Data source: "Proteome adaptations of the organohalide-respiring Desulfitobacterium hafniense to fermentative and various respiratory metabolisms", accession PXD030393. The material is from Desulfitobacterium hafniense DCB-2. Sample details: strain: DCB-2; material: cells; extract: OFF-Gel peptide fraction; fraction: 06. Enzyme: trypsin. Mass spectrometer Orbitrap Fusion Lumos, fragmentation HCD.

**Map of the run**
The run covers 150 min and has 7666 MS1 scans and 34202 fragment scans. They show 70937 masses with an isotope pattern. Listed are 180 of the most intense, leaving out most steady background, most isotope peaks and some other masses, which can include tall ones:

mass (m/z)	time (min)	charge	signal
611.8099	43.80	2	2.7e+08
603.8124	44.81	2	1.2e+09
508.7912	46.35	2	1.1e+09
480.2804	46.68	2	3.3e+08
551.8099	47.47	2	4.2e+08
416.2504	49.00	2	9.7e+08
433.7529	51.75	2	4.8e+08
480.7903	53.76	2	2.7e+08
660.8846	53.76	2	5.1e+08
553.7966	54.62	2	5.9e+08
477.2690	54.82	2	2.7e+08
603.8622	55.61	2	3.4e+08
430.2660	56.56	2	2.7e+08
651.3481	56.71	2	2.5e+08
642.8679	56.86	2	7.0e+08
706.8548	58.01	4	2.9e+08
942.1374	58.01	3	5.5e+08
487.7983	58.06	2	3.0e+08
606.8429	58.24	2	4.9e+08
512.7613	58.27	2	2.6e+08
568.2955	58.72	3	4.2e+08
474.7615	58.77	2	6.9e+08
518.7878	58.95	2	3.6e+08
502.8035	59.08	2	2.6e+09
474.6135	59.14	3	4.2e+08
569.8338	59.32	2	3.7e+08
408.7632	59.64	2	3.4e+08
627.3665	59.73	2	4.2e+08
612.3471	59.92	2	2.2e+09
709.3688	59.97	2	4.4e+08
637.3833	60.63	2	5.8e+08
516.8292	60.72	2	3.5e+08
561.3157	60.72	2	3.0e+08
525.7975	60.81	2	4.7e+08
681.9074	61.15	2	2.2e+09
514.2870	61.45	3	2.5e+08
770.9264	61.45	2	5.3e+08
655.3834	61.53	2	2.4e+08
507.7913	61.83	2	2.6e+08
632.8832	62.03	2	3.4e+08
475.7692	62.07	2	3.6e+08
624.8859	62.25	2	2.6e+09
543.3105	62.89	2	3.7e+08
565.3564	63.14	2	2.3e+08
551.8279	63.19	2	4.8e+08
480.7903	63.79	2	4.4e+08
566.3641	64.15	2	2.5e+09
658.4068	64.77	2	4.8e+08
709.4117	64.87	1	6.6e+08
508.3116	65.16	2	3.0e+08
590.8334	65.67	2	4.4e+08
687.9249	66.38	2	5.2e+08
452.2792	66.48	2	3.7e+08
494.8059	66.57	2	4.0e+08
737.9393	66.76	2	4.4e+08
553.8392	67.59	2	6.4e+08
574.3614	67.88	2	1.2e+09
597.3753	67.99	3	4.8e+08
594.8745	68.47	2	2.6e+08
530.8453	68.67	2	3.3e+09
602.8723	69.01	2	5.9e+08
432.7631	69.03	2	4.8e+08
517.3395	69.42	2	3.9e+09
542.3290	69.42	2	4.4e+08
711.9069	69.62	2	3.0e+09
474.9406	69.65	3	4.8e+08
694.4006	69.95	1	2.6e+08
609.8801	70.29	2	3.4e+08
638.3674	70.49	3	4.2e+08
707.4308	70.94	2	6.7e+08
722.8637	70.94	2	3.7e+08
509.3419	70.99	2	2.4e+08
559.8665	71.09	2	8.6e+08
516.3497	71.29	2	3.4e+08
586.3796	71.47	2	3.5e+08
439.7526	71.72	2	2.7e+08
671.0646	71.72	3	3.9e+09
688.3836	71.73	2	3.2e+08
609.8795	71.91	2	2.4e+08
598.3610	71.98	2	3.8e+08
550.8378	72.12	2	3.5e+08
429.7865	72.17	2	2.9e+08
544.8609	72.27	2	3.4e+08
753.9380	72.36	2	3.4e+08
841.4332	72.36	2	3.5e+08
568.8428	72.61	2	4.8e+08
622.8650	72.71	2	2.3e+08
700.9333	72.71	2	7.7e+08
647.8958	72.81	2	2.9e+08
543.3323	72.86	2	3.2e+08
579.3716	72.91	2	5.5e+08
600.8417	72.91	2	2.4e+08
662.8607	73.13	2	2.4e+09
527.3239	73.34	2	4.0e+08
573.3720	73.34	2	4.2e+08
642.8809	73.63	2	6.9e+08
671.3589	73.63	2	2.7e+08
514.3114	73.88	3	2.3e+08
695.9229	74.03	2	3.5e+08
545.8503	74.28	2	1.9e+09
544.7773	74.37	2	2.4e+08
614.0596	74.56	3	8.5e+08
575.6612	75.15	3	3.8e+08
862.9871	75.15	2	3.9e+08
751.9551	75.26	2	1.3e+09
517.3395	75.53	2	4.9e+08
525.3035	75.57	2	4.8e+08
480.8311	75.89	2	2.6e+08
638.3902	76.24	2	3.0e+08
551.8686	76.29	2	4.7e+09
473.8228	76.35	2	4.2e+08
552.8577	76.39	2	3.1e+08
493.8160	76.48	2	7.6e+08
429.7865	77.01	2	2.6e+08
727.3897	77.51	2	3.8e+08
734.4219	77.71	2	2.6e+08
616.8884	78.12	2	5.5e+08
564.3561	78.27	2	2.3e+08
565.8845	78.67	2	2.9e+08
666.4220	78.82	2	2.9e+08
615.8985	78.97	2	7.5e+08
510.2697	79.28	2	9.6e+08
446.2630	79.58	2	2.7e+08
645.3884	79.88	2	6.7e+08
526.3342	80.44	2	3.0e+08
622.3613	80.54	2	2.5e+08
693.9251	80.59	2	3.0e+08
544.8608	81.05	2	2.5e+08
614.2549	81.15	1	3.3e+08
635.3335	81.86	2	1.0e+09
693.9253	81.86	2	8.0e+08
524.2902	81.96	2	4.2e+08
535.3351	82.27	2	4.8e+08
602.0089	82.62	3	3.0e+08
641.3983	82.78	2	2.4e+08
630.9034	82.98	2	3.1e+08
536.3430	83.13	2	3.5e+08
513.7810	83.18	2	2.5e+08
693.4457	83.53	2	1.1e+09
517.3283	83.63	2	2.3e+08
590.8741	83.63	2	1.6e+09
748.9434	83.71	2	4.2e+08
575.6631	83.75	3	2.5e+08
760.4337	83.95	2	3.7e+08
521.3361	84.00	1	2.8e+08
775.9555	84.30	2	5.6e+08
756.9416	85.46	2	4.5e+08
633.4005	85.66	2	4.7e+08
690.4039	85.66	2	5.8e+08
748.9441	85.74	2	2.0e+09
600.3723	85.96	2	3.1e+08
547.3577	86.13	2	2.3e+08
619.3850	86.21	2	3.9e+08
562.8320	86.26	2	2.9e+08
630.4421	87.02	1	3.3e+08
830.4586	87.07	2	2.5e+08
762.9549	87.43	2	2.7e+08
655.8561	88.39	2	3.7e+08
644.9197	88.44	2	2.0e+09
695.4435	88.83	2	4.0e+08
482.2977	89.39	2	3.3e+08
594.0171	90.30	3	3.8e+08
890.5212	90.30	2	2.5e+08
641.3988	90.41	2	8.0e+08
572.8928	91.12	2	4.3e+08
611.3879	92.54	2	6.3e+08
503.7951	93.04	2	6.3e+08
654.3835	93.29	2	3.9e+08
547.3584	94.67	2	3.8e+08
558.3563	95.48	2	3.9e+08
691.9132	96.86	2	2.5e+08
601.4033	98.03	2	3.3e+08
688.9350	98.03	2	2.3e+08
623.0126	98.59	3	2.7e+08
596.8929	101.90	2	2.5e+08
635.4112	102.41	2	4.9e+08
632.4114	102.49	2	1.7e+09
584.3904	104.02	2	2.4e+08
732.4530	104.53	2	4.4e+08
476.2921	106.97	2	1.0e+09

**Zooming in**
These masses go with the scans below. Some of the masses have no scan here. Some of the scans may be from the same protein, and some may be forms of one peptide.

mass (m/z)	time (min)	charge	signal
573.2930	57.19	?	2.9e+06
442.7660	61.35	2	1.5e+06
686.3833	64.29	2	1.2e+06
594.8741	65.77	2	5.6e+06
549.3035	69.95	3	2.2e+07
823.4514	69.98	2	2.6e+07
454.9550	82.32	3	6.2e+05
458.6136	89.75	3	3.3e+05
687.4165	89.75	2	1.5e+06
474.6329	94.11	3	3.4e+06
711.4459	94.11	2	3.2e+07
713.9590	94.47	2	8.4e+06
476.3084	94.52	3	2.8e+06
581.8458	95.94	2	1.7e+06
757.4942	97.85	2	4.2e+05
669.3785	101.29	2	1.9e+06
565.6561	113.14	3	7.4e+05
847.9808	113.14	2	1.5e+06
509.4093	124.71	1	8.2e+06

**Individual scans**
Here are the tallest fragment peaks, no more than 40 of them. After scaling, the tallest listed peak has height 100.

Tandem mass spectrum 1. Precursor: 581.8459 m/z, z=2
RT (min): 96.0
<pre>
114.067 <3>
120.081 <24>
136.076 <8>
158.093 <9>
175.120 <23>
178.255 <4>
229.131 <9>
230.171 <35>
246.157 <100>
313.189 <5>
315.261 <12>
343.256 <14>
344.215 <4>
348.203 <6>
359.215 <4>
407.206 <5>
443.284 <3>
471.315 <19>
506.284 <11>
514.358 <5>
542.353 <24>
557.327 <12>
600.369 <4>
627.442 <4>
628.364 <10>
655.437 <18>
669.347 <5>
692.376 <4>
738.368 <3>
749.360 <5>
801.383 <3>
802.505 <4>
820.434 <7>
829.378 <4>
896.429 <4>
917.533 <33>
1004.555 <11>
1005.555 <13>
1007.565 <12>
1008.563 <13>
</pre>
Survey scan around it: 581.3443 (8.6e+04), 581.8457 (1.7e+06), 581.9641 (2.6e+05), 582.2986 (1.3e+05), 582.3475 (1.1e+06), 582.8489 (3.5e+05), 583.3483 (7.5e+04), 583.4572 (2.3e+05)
Best hit: [+229.1629]-IQALFDAR
Confidence: 0.99
From: Uncharacterized protein (Dhaf_4507, B8FWL0)
Fragment annotation: 175.12 y1 | 246.16 y2 | 692.38 y6 | 820.43 y7 | 343.26 b1 | 471.32 b2 | 542.35 b3 | 655.44 b4 | 802.51 b5 | 917.53 b6 | 158.09 y1-NH3 | 229.13 y2-NH3 | 315.26 a1 | 514.36 a3 | 627.44 a4 | 313.19 int QAL | 120.08 imm. F | 230.17 cleaved tag

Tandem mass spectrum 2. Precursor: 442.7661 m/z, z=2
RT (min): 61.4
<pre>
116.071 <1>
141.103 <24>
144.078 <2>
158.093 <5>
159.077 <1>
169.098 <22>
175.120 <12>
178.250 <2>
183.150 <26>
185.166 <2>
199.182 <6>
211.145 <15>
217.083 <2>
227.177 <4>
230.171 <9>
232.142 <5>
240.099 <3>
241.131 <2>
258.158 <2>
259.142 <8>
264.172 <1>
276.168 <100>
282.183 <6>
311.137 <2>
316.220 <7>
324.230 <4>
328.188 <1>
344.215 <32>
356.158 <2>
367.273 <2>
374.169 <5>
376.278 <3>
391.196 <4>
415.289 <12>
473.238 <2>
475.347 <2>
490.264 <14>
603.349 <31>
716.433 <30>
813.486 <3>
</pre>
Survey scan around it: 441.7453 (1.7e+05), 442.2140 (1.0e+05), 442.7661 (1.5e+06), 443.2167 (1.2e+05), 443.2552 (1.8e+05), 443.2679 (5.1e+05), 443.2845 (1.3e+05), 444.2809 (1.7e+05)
Best hit: APLIVDTR
Confidence: 0.99
From: Nucleotide sugar dehydrogenase (Dhaf_4504, B8FWK7)
Fragment annotation: 175.12 y1 | 276.17 y2 | 391.20 y3 | 490.26 y4 | 603.35 y5 | 716.43 y6 | 813.49 y7 | 169.10 b2 | 282.18 b3 | 158.09 y1-NH3 | 258.16 y2-H2O | 259.14 y2-NH3 | 374.17 y3-NH3 | 473.24 y4-NH3 | 264.17 b3-H2O | 141.10 a2 | 183.15 int PL-CO | 199.18 int LI-CO | 211.15 int PL | 217.08 int DT | 227.18 int LI | 324.23 int PLI | 328.19 int IVD

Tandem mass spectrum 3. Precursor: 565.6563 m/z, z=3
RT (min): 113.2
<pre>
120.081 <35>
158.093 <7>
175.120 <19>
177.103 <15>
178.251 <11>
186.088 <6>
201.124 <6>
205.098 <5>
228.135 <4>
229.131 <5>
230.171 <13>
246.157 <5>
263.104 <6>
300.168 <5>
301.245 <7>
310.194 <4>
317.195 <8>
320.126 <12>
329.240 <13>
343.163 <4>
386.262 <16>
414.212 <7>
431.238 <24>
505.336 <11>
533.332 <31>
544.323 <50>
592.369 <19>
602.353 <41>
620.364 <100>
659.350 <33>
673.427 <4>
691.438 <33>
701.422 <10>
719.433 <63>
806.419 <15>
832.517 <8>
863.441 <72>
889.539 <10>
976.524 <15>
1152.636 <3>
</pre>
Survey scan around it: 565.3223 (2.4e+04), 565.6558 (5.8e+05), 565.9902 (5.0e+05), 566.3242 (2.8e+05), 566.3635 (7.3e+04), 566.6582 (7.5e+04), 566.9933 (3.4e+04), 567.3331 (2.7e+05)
Best hit: [+229.1629]-VGFSVIGFDINAAR
Confidence: 0.99
From: Nucleotide sugar dehydrogenase (Dhaf_4504, B8FWK7)
Fragment annotation: 175.12 y1 | 246.16 y2 | 317.20 y3 | 431.24 y4 | 544.32 y5 | 659.35 y6 | 806.42 y7 | 863.44 y8 | 976.52 y9 | 329.24 b1 | 386.26 b2 | 533.33 b3 | 620.36 b4 | 719.43 b5 | 832.52 b6 | 889.54 b7 | 158.09 y1-NH3 | 229.13 y2-NH3 | 300.17 y3-NH3 | 414.21 y4-NH3 | 602.35 b4-H2O | 701.42 b5-H2O | 301.25 a1 | 505.34 a3 | 592.37 a4 | 691.44 a5 | 177.10 int GF-CO | 186.09 int NA | 205.10 int GF | 228.14 int IN | 263.10 int FD | 320.13 int GFD | 343.16 int DIN | 120.08 imm. F | 230.17 cleaved tag

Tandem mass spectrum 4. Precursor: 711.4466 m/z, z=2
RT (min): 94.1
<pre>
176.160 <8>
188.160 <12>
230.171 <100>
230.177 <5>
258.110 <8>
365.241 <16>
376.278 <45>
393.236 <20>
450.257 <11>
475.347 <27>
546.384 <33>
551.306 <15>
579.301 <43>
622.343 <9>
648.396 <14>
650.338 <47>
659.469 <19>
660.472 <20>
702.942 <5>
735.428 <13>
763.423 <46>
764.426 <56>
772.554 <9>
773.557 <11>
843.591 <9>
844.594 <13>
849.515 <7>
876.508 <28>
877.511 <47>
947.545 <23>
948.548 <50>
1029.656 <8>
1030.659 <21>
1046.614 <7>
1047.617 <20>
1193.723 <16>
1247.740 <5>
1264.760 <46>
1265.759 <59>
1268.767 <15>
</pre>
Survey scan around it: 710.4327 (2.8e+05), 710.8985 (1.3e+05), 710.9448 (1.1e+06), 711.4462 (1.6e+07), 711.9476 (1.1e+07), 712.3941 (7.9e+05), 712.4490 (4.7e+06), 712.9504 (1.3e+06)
Best hit: [+229.1629]-YGEALLAVK[+229.1629]
Confidence: 0.99
From: Amino acid carrier protein (Dhaf_4884, B8G0E2)
Fragment annotation: 376.28 y1 | 475.35 y2 | 546.38 y3 | 659.47 y4 | 772.55 y5 | 843.59 y6 | 1029.66 y8 | 393.24 b1 | 450.26 b2 | 579.30 b3 | 650.34 b4 | 763.42 b5 | 876.51 b6 | 947.55 b7 | 1046.61 b8 | 365.24 a1 | 551.31 a3 | 622.34 a4 | 735.43 a5 | 258.11 int GEA | 230.17 cleaved tag

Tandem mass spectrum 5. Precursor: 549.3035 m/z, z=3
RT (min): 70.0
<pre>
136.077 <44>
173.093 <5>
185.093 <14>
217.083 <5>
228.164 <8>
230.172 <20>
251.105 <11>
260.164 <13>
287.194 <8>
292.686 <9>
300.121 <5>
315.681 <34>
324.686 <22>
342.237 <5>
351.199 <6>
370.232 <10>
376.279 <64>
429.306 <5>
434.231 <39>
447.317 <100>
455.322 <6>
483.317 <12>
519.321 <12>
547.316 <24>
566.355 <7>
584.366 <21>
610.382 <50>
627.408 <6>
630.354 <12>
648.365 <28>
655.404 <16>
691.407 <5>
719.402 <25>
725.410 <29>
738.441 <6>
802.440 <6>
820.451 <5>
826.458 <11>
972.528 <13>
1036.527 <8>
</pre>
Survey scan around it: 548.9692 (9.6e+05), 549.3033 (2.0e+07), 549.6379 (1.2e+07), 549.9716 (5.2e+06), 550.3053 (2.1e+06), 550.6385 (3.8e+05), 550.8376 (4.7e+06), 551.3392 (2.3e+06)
Best hit: [+229.1629]-GM[+15.9949]ITATTDYAK[+229.1629]
Confidence: 0.99
From: Nucleotide sugar dehydrogenase (Dhaf_4504, B8FWK7)
Fragment annotation: 376.28 y1 | 447.32 y2 | 610.38 y3 | 725.41 y4 | 826.46 y5 | 287.19 b1 | 434.23 b2 | 547.32 b3 | 648.37 b4 | 719.40 b5 | 820.45 b6 | 1036.53 b8 | 429.31 y2-H2O | 370.23 b2-CH4SO | 483.32 b3-CH4SO | 584.37 b4-CH4SO | 630.35 b4-H2O | 655.40 b5-CH4SO | 802.44 b6-H2O | 972.53 b8-CH4SO | 519.32 a3 | 691.41 a5 | 173.09 int TA | 217.08 int TD | 136.08 imm. Y | 230.17 cleaved tag

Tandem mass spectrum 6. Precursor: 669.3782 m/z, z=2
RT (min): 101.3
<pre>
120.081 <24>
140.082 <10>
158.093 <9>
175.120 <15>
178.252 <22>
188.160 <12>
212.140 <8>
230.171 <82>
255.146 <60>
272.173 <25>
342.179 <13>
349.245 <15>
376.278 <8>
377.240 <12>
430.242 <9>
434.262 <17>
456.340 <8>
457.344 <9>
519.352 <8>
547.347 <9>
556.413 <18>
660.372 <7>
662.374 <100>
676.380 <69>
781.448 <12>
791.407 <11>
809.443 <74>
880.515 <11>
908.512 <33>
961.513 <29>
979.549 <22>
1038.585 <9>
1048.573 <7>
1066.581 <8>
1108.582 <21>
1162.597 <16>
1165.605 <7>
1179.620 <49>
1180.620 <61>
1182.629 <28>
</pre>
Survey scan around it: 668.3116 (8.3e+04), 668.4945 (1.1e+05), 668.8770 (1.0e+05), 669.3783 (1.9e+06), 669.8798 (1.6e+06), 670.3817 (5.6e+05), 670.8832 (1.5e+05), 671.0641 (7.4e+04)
Best hit: [+229.1629]-FGLDFVASPR
Confidence: 0.99
From: NADH ubiquinone oxidoreductase 20 kDa subunit (Dhaf_4283, B8FUL8)
Fragment annotation: 175.12 y1 | 272.17 y2 | 430.24 y4 | 676.38 y6 | 791.41 y7 | 961.51 y9 | 377.24 b1 | 434.26 b2 | 547.35 b3 | 662.37 b4 | 809.44 b5 | 908.51 b6 | 979.55 b7 | 1066.58 b8 | 158.09 y1-NH3 | 255.15 y2-NH3 | 342.18 y3-NH3 | 1048.57 b8-H2O | 349.25 a1 | 519.35 a3 | 781.45 a5 | 880.52 a6 | 1038.59 a8 | 660.37 precursor-H2O²⁺ | 120.08 imm. F | 230.17 cleaved tag

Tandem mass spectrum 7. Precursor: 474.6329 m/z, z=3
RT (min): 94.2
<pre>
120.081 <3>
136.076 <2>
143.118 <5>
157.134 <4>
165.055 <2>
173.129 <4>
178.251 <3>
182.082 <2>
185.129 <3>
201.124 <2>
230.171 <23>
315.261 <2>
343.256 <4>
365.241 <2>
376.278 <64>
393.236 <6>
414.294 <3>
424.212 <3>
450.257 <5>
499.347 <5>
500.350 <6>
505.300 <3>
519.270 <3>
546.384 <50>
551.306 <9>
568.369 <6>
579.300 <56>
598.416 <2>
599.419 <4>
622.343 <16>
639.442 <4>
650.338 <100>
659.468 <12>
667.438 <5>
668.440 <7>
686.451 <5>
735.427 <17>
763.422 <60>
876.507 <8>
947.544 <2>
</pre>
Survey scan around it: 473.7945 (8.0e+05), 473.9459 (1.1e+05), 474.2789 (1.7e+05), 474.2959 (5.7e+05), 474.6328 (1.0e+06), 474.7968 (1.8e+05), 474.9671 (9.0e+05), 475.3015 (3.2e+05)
Same neutral mass as scan 4, at another charge and at about the same time. Shared peaks include scan 4's b3, b4, b5, b6, b7, y1, y3 and y4.
Best hit: [+229.1629]-YGEALLAVK[+229.1629]
Confidence: 0.99
From: Amino acid carrier protein (Dhaf_4884, B8G0E2)
Fragment annotation: 376.28 y1 | 546.38 y3 | 659.47 y4 | 393.24 b1 | 450.26 b2 | 579.30 b3 | 650.34 b4 | 763.42 b5 | 876.51 b6 | 947.54 b7 | 365.24 a1 | 551.31 a3 | 622.34 a4 | 735.43 a5 | 157.13 int AL-CO | 185.13 int AL | 136.08 imm. Y | 230.17 cleaved tag

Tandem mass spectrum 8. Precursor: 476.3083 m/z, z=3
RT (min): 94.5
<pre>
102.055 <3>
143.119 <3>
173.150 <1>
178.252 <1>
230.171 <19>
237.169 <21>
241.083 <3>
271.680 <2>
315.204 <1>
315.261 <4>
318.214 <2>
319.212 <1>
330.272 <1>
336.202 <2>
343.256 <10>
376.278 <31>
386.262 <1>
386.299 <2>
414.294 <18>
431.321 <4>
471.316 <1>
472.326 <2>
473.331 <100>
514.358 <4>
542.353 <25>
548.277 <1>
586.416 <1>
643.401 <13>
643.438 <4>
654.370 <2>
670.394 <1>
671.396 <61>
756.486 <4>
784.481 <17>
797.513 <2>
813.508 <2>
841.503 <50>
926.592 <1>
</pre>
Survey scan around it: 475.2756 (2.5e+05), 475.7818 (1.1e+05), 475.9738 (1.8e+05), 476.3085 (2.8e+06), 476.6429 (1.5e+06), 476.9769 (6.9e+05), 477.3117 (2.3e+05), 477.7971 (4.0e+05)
Best hit: [+229.1629]-LAQELGIPK[+229.1629]
Confidence: 0.99
From: Cobyrinic acid ac-diamide synthase (Dhaf_2799, B8FXA4)
Fragment annotation: 376.28 y1 | 473.33 y2 | 237.17 y2²⁺ | 586.42 y3 | 643.44 y4 | 343.26 b1 | 414.29 b2 | 542.35 b3 | 671.40 b4 | 784.48 b5 | 841.50 b6 | 654.37 b4-NH3 | 315.26 a1 | 386.30 a2 | 514.36 a3 | 643.40 a4 | 756.49 a5 | 813.51 a6 | 102.06 imm. E | 230.17 cleaved tag

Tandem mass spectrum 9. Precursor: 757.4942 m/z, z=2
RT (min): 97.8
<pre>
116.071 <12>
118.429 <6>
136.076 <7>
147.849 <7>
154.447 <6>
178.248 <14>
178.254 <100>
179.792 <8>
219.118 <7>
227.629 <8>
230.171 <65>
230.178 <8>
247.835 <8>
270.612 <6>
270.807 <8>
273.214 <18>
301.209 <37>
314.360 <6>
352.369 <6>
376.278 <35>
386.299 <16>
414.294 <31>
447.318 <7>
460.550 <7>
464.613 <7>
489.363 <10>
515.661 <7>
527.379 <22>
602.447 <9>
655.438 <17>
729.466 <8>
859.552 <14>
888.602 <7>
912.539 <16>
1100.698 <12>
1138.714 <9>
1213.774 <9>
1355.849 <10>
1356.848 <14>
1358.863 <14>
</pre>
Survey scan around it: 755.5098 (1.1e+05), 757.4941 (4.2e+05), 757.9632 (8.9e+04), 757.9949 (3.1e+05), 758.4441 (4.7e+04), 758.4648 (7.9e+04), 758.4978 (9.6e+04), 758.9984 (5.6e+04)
Best hit: [+229.1629]-ALLQQELLK[+229.1629]
Confidence: 0.99
From: ABC transporter related (Dhaf_4558, B8FWR1)
Fragment annotation: 376.28 y1 | 489.36 y2 | 602.45 y3 | 859.55 y5 | 1100.70 y7 | 1213.77 y8 | 301.21 b1 | 414.29 b2 | 527.38 b3 | 655.44 b4 | 912.54 b6 | 1138.71 b8 | 273.21 a1 | 386.30 a2 | 230.17 cleaved tag

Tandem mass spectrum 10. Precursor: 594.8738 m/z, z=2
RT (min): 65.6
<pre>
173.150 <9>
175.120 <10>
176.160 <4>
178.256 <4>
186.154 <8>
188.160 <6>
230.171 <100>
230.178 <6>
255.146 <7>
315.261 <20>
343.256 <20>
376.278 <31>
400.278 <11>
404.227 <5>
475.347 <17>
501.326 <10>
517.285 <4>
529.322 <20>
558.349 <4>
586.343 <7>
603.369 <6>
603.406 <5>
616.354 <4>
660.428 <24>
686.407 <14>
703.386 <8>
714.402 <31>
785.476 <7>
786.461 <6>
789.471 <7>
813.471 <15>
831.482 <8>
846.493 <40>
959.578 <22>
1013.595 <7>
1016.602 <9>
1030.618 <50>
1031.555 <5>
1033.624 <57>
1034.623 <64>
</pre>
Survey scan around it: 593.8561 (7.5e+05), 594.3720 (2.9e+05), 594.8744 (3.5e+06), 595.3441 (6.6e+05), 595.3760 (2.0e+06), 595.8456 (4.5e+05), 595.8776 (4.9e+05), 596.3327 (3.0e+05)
Best hit: [+229.1629]-LGEGQVK[+229.1629]
Confidence: 0.99
From: Uncharacterized protein (Dhaf_4157, B8FTS3)
Fragment annotation: 376.28 y1 | 475.35 y2 | 603.41 y3 | 660.43 y4 | 789.47 y5 | 846.49 y6 | 343.26 b1 | 400.28 b2 | 529.32 b3 | 586.34 b4 | 714.40 b5 | 813.47 b6 | 315.26 a1 | 501.33 a3 | 558.35 a4 | 686.41 a5 | 785.48 a6 | 230.17 cleaved tag

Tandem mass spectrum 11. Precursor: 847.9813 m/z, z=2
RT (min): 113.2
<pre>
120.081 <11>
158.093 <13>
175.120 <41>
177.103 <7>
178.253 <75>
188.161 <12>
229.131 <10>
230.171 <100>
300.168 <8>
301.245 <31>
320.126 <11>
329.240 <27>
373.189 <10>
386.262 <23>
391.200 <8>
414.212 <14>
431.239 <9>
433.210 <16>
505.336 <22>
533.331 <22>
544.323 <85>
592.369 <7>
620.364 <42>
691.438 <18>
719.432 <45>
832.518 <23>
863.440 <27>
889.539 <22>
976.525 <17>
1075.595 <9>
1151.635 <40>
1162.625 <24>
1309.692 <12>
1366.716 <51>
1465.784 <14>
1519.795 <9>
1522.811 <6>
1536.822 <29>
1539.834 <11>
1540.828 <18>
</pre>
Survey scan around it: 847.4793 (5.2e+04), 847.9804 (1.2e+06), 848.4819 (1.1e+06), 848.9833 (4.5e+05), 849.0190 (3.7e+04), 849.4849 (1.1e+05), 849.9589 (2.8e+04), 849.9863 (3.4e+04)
Same neutral mass as scan 3, at another charge and at about the same time. Recurring here: that scan's b5, b6, b7, y1, y4, y5, y8 and y9.
Best hit: [+229.1629]-VGFSVIGFDINAAR
Confidence: 0.99
From: Nucleotide sugar dehydrogenase (Dhaf_4504, B8FWK7)
Fragment annotation: 175.12 y1 | 431.24 y4 | 544.32 y5 | 863.44 y8 | 976.53 y9 | 1075.60 y10 | 1162.63 y11 | 1309.69 y12 | 1366.72 y13 | 329.24 b1 | 386.26 b2 | 533.33 b3 | 620.36 b4 | 719.43 b5 | 832.52 b6 | 889.54 b7 | 1151.64 b9 | 158.09 y1-NH3 | 229.13 y2-NH3 | 300.17 y3-NH3 | 414.21 y4-NH3 | 301.25 a1 | 505.34 a3 | 592.37 a4 | 691.44 a5 | 320.13 int GFD | 391.20 int GFSV | 433.21 int IGFD | 120.08 imm. F | 230.17 cleaved tag

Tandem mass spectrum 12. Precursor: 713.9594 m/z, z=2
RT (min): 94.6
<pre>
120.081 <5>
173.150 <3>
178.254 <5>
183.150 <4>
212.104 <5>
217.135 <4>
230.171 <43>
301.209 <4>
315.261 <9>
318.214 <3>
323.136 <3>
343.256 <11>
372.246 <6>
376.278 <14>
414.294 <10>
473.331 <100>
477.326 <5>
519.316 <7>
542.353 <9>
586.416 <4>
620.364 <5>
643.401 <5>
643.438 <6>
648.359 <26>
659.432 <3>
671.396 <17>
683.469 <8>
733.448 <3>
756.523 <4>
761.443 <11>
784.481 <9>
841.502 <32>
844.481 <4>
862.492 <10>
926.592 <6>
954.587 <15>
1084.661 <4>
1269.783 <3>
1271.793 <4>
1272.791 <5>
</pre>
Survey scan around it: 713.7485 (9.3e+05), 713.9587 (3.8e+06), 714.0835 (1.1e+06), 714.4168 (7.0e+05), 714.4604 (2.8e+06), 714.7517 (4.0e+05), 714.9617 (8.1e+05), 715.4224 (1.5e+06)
The same neutral mass as scan 8, at another charge and at about the same time. The peaks in common include scan 8's b3, b4, b5, b6, y1, y2, y3 and y4.
Best hit: [+229.1629]-LAQELGIPK[+229.1629]
Confidence: 0.99
From: Cobyrinic acid ac-diamide synthase (Dhaf_2799, B8FXA4)
Fragment annotation: 376.28 y1 | 473.33 y2 | 586.42 y3 | 643.44 y4 | 756.52 y5 | 1084.66 y8 | 343.26 b1 | 414.29 b2 | 542.35 b3 | 671.40 b4 | 784.48 b5 | 841.50 b6 | 954.59 b7 | 315.26 a1 | 643.40 a4 | 926.59 a7 | 230.17 cleaved tag
Further peaks fit a co-eluting peptide: [+229.1629]-AAFEITPTGPNQPIPK[+229.1629] (3+), giving 372.25 b2 | 519.32 b3 | 648.36 b4 | 683.47 y4 | 761.44 b5 | 862.49 b6

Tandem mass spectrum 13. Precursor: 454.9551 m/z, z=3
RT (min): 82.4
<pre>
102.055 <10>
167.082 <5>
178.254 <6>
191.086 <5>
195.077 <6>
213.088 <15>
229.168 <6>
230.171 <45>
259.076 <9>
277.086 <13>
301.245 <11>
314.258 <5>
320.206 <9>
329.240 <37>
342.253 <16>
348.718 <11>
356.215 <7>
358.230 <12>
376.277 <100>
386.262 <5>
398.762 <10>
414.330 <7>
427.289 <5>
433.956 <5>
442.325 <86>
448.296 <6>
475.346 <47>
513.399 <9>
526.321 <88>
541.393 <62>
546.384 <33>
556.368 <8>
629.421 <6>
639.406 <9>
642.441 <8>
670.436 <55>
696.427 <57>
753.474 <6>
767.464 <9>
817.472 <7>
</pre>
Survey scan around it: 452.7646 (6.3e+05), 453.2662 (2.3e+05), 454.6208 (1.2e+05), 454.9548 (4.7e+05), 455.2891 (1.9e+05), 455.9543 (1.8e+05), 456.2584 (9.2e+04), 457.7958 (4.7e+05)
Best hit: [+229.1629]-VLVEM[+15.9949]AVK[+229.1629]
Confidence: 0.99
From: Methyl-accepting chemotaxis sensory transducer (Dhaf_2177, B8FSK0)
Fragment annotation: 376.28 y1 | 475.35 y2 | 546.38 y3 | 329.24 b1 | 442.33 b2 | 541.39 b3 | 670.44 b4 | 817.47 b5 | 629.42 y4-CH4SO | 753.47 b5-CH4SO | 301.25 a1 | 414.33 a2 | 513.40 a3 | 642.44 a4 | 259.08 int EM[+15.9949]-H2O | 277.09 int EM[+15.9949] | 102.06 imm. E | 230.17 cleaved tag

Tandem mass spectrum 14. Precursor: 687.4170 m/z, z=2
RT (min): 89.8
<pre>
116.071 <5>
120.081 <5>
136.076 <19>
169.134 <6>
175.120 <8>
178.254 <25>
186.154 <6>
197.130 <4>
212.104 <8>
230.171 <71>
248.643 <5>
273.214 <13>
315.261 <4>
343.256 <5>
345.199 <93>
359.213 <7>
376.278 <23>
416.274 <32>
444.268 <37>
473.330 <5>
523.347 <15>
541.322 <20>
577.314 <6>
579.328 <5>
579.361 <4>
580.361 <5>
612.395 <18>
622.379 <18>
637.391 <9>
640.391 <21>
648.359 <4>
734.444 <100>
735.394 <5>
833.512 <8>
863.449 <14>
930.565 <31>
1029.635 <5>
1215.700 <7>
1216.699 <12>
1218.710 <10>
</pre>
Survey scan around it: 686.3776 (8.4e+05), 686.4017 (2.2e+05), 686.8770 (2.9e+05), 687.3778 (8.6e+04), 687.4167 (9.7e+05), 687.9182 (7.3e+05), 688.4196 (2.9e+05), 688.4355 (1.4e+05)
Best hit: [+229.1629]-DVPVPNFK[+229.1629]
Confidence: 0.99
From: DUF3800 domain-containing protein (Dhaf_2004, B8FRC6)
Fragment annotation: 376.28 y1 | 523.35 y2 | 637.39 y3 | 734.44 y4 | 833.51 y5 | 930.57 y6 | 1029.64 y7 | 345.20 b1 | 444.27 b2 | 541.32 b3 | 640.39 b4 | 359.21 y4-NH3²⁺ | 622.38 b4-H2O | 416.27 a2 | 612.40 a4 | 169.13 int VP-CO | 197.13 int VP | 212.10 int PN | 120.08 imm. F | 230.17 cleaved tag

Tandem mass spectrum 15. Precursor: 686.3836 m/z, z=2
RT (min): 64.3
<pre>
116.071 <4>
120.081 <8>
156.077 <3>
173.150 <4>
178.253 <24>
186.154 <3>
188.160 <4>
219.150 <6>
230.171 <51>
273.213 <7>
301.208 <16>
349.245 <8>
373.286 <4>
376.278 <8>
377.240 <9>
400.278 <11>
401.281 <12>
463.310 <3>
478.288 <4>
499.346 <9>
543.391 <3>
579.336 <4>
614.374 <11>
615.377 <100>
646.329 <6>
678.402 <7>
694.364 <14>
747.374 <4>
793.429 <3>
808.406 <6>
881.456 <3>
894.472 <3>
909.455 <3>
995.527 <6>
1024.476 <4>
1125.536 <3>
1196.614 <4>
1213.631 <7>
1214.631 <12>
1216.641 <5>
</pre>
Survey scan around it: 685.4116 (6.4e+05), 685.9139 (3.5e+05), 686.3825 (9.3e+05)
Best hit: [+229.1629]-FTTN[+0.9840]NTSK[+229.1629]
Confidence: 0.99
From: Nucleotide sugar dehydrogenase (Dhaf_4504, B8FWK7)
Fragment annotation: 376.28 y1 | 463.31 y2 | 678.40 y4 | 793.43 y5 | 894.47 y6 | 995.53 y7 | 377.24 b1 | 478.29 b2 | 579.34 b3 | 694.36 b4 | 808.41 b5 | 909.46 b6 | 349.25 a1 | 881.46 a6 | 120.08 imm. F | 230.17 cleaved tag

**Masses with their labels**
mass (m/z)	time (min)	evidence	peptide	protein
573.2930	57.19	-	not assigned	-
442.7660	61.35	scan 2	APLIVDTR	Nucleotide sugar dehydrogenase (B8FWK7)
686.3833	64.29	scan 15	[+229.1629]-FTTN[+0.9840]NTSK[+229.1629]	Nucleotide sugar dehydrogenase (B8FWK7)
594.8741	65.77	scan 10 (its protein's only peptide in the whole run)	[+229.1629]-LGEGQVK[+229.1629]	Uncharacterized protein (B8FTS3) (rests on one peptide)
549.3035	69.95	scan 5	[+229.1629]-GM[+15.9949]ITATTDYAK[+229.1629]	Nucleotide sugar dehydrogenase (B8FWK7)
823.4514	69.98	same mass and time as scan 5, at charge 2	[+229.1629]-GM[+15.9949]ITATTDYAK[+229.1629]	Nucleotide sugar dehydrogenase (B8FWK7)
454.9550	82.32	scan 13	[+229.1629]-VLVEM[+15.9949]AVK[+229.1629]	Methyl-accepting chemotaxis sensory transducer (B8FSK0)
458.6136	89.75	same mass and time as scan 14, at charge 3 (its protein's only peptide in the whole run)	[+229.1629]-DVPVPNFK[+229.1629]	DUF3800 domain-containing protein (B8FRC6) (rests on one peptide)
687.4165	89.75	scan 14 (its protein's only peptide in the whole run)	[+229.1629]-DVPVPNFK[+229.1629]	DUF3800 domain-containing protein (B8FRC6) (rests on one peptide)
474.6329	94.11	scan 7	[+229.1629]-YGEALLAVK[+229.1629]	Amino acid carrier protein (B8G0E2)
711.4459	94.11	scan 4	[+229.1629]-YGEALLAVK[+229.1629]	Amino acid carrier protein (B8G0E2)
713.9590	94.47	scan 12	[+229.1629]-LAQELGIPK[+229.1629]	Cobyrinic acid ac-diamide synthase (B8FXA4)
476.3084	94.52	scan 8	[+229.1629]-LAQELGIPK[+229.1629]	Cobyrinic acid ac-diamide synthase (B8FXA4)
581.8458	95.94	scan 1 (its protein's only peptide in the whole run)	[+229.1629]-IQALFDAR	Uncharacterized protein (B8FWL0) (rests on one peptide)
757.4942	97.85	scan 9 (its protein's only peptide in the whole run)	[+229.1629]-ALLQQELLK[+229.1629]	ABC transporter related (B8FWR1) (rests on one peptide)
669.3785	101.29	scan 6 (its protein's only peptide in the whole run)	[+229.1629]-FGLDFVASPR	NADH ubiquinone oxidoreductase 20 kDa subunit (B8FUL8) (rests on one peptide)
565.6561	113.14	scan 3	[+229.1629]-VGFSVIGFDINAAR	Nucleotide sugar dehydrogenase (B8FWK7)
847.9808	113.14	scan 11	[+229.1629]-VGFSVIGFDINAAR	Nucleotide sugar dehydrogenase (B8FWK7)
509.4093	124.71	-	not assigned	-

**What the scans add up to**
- Scans 2, 3, 5, 11 and 15: 4 peptides of Nucleotide sugar dehydrogenase (Dhaf_4504, B8FWK7). These scans cover residues 48-61, 87-97, 186-193 and 428-435 of its 451 residues.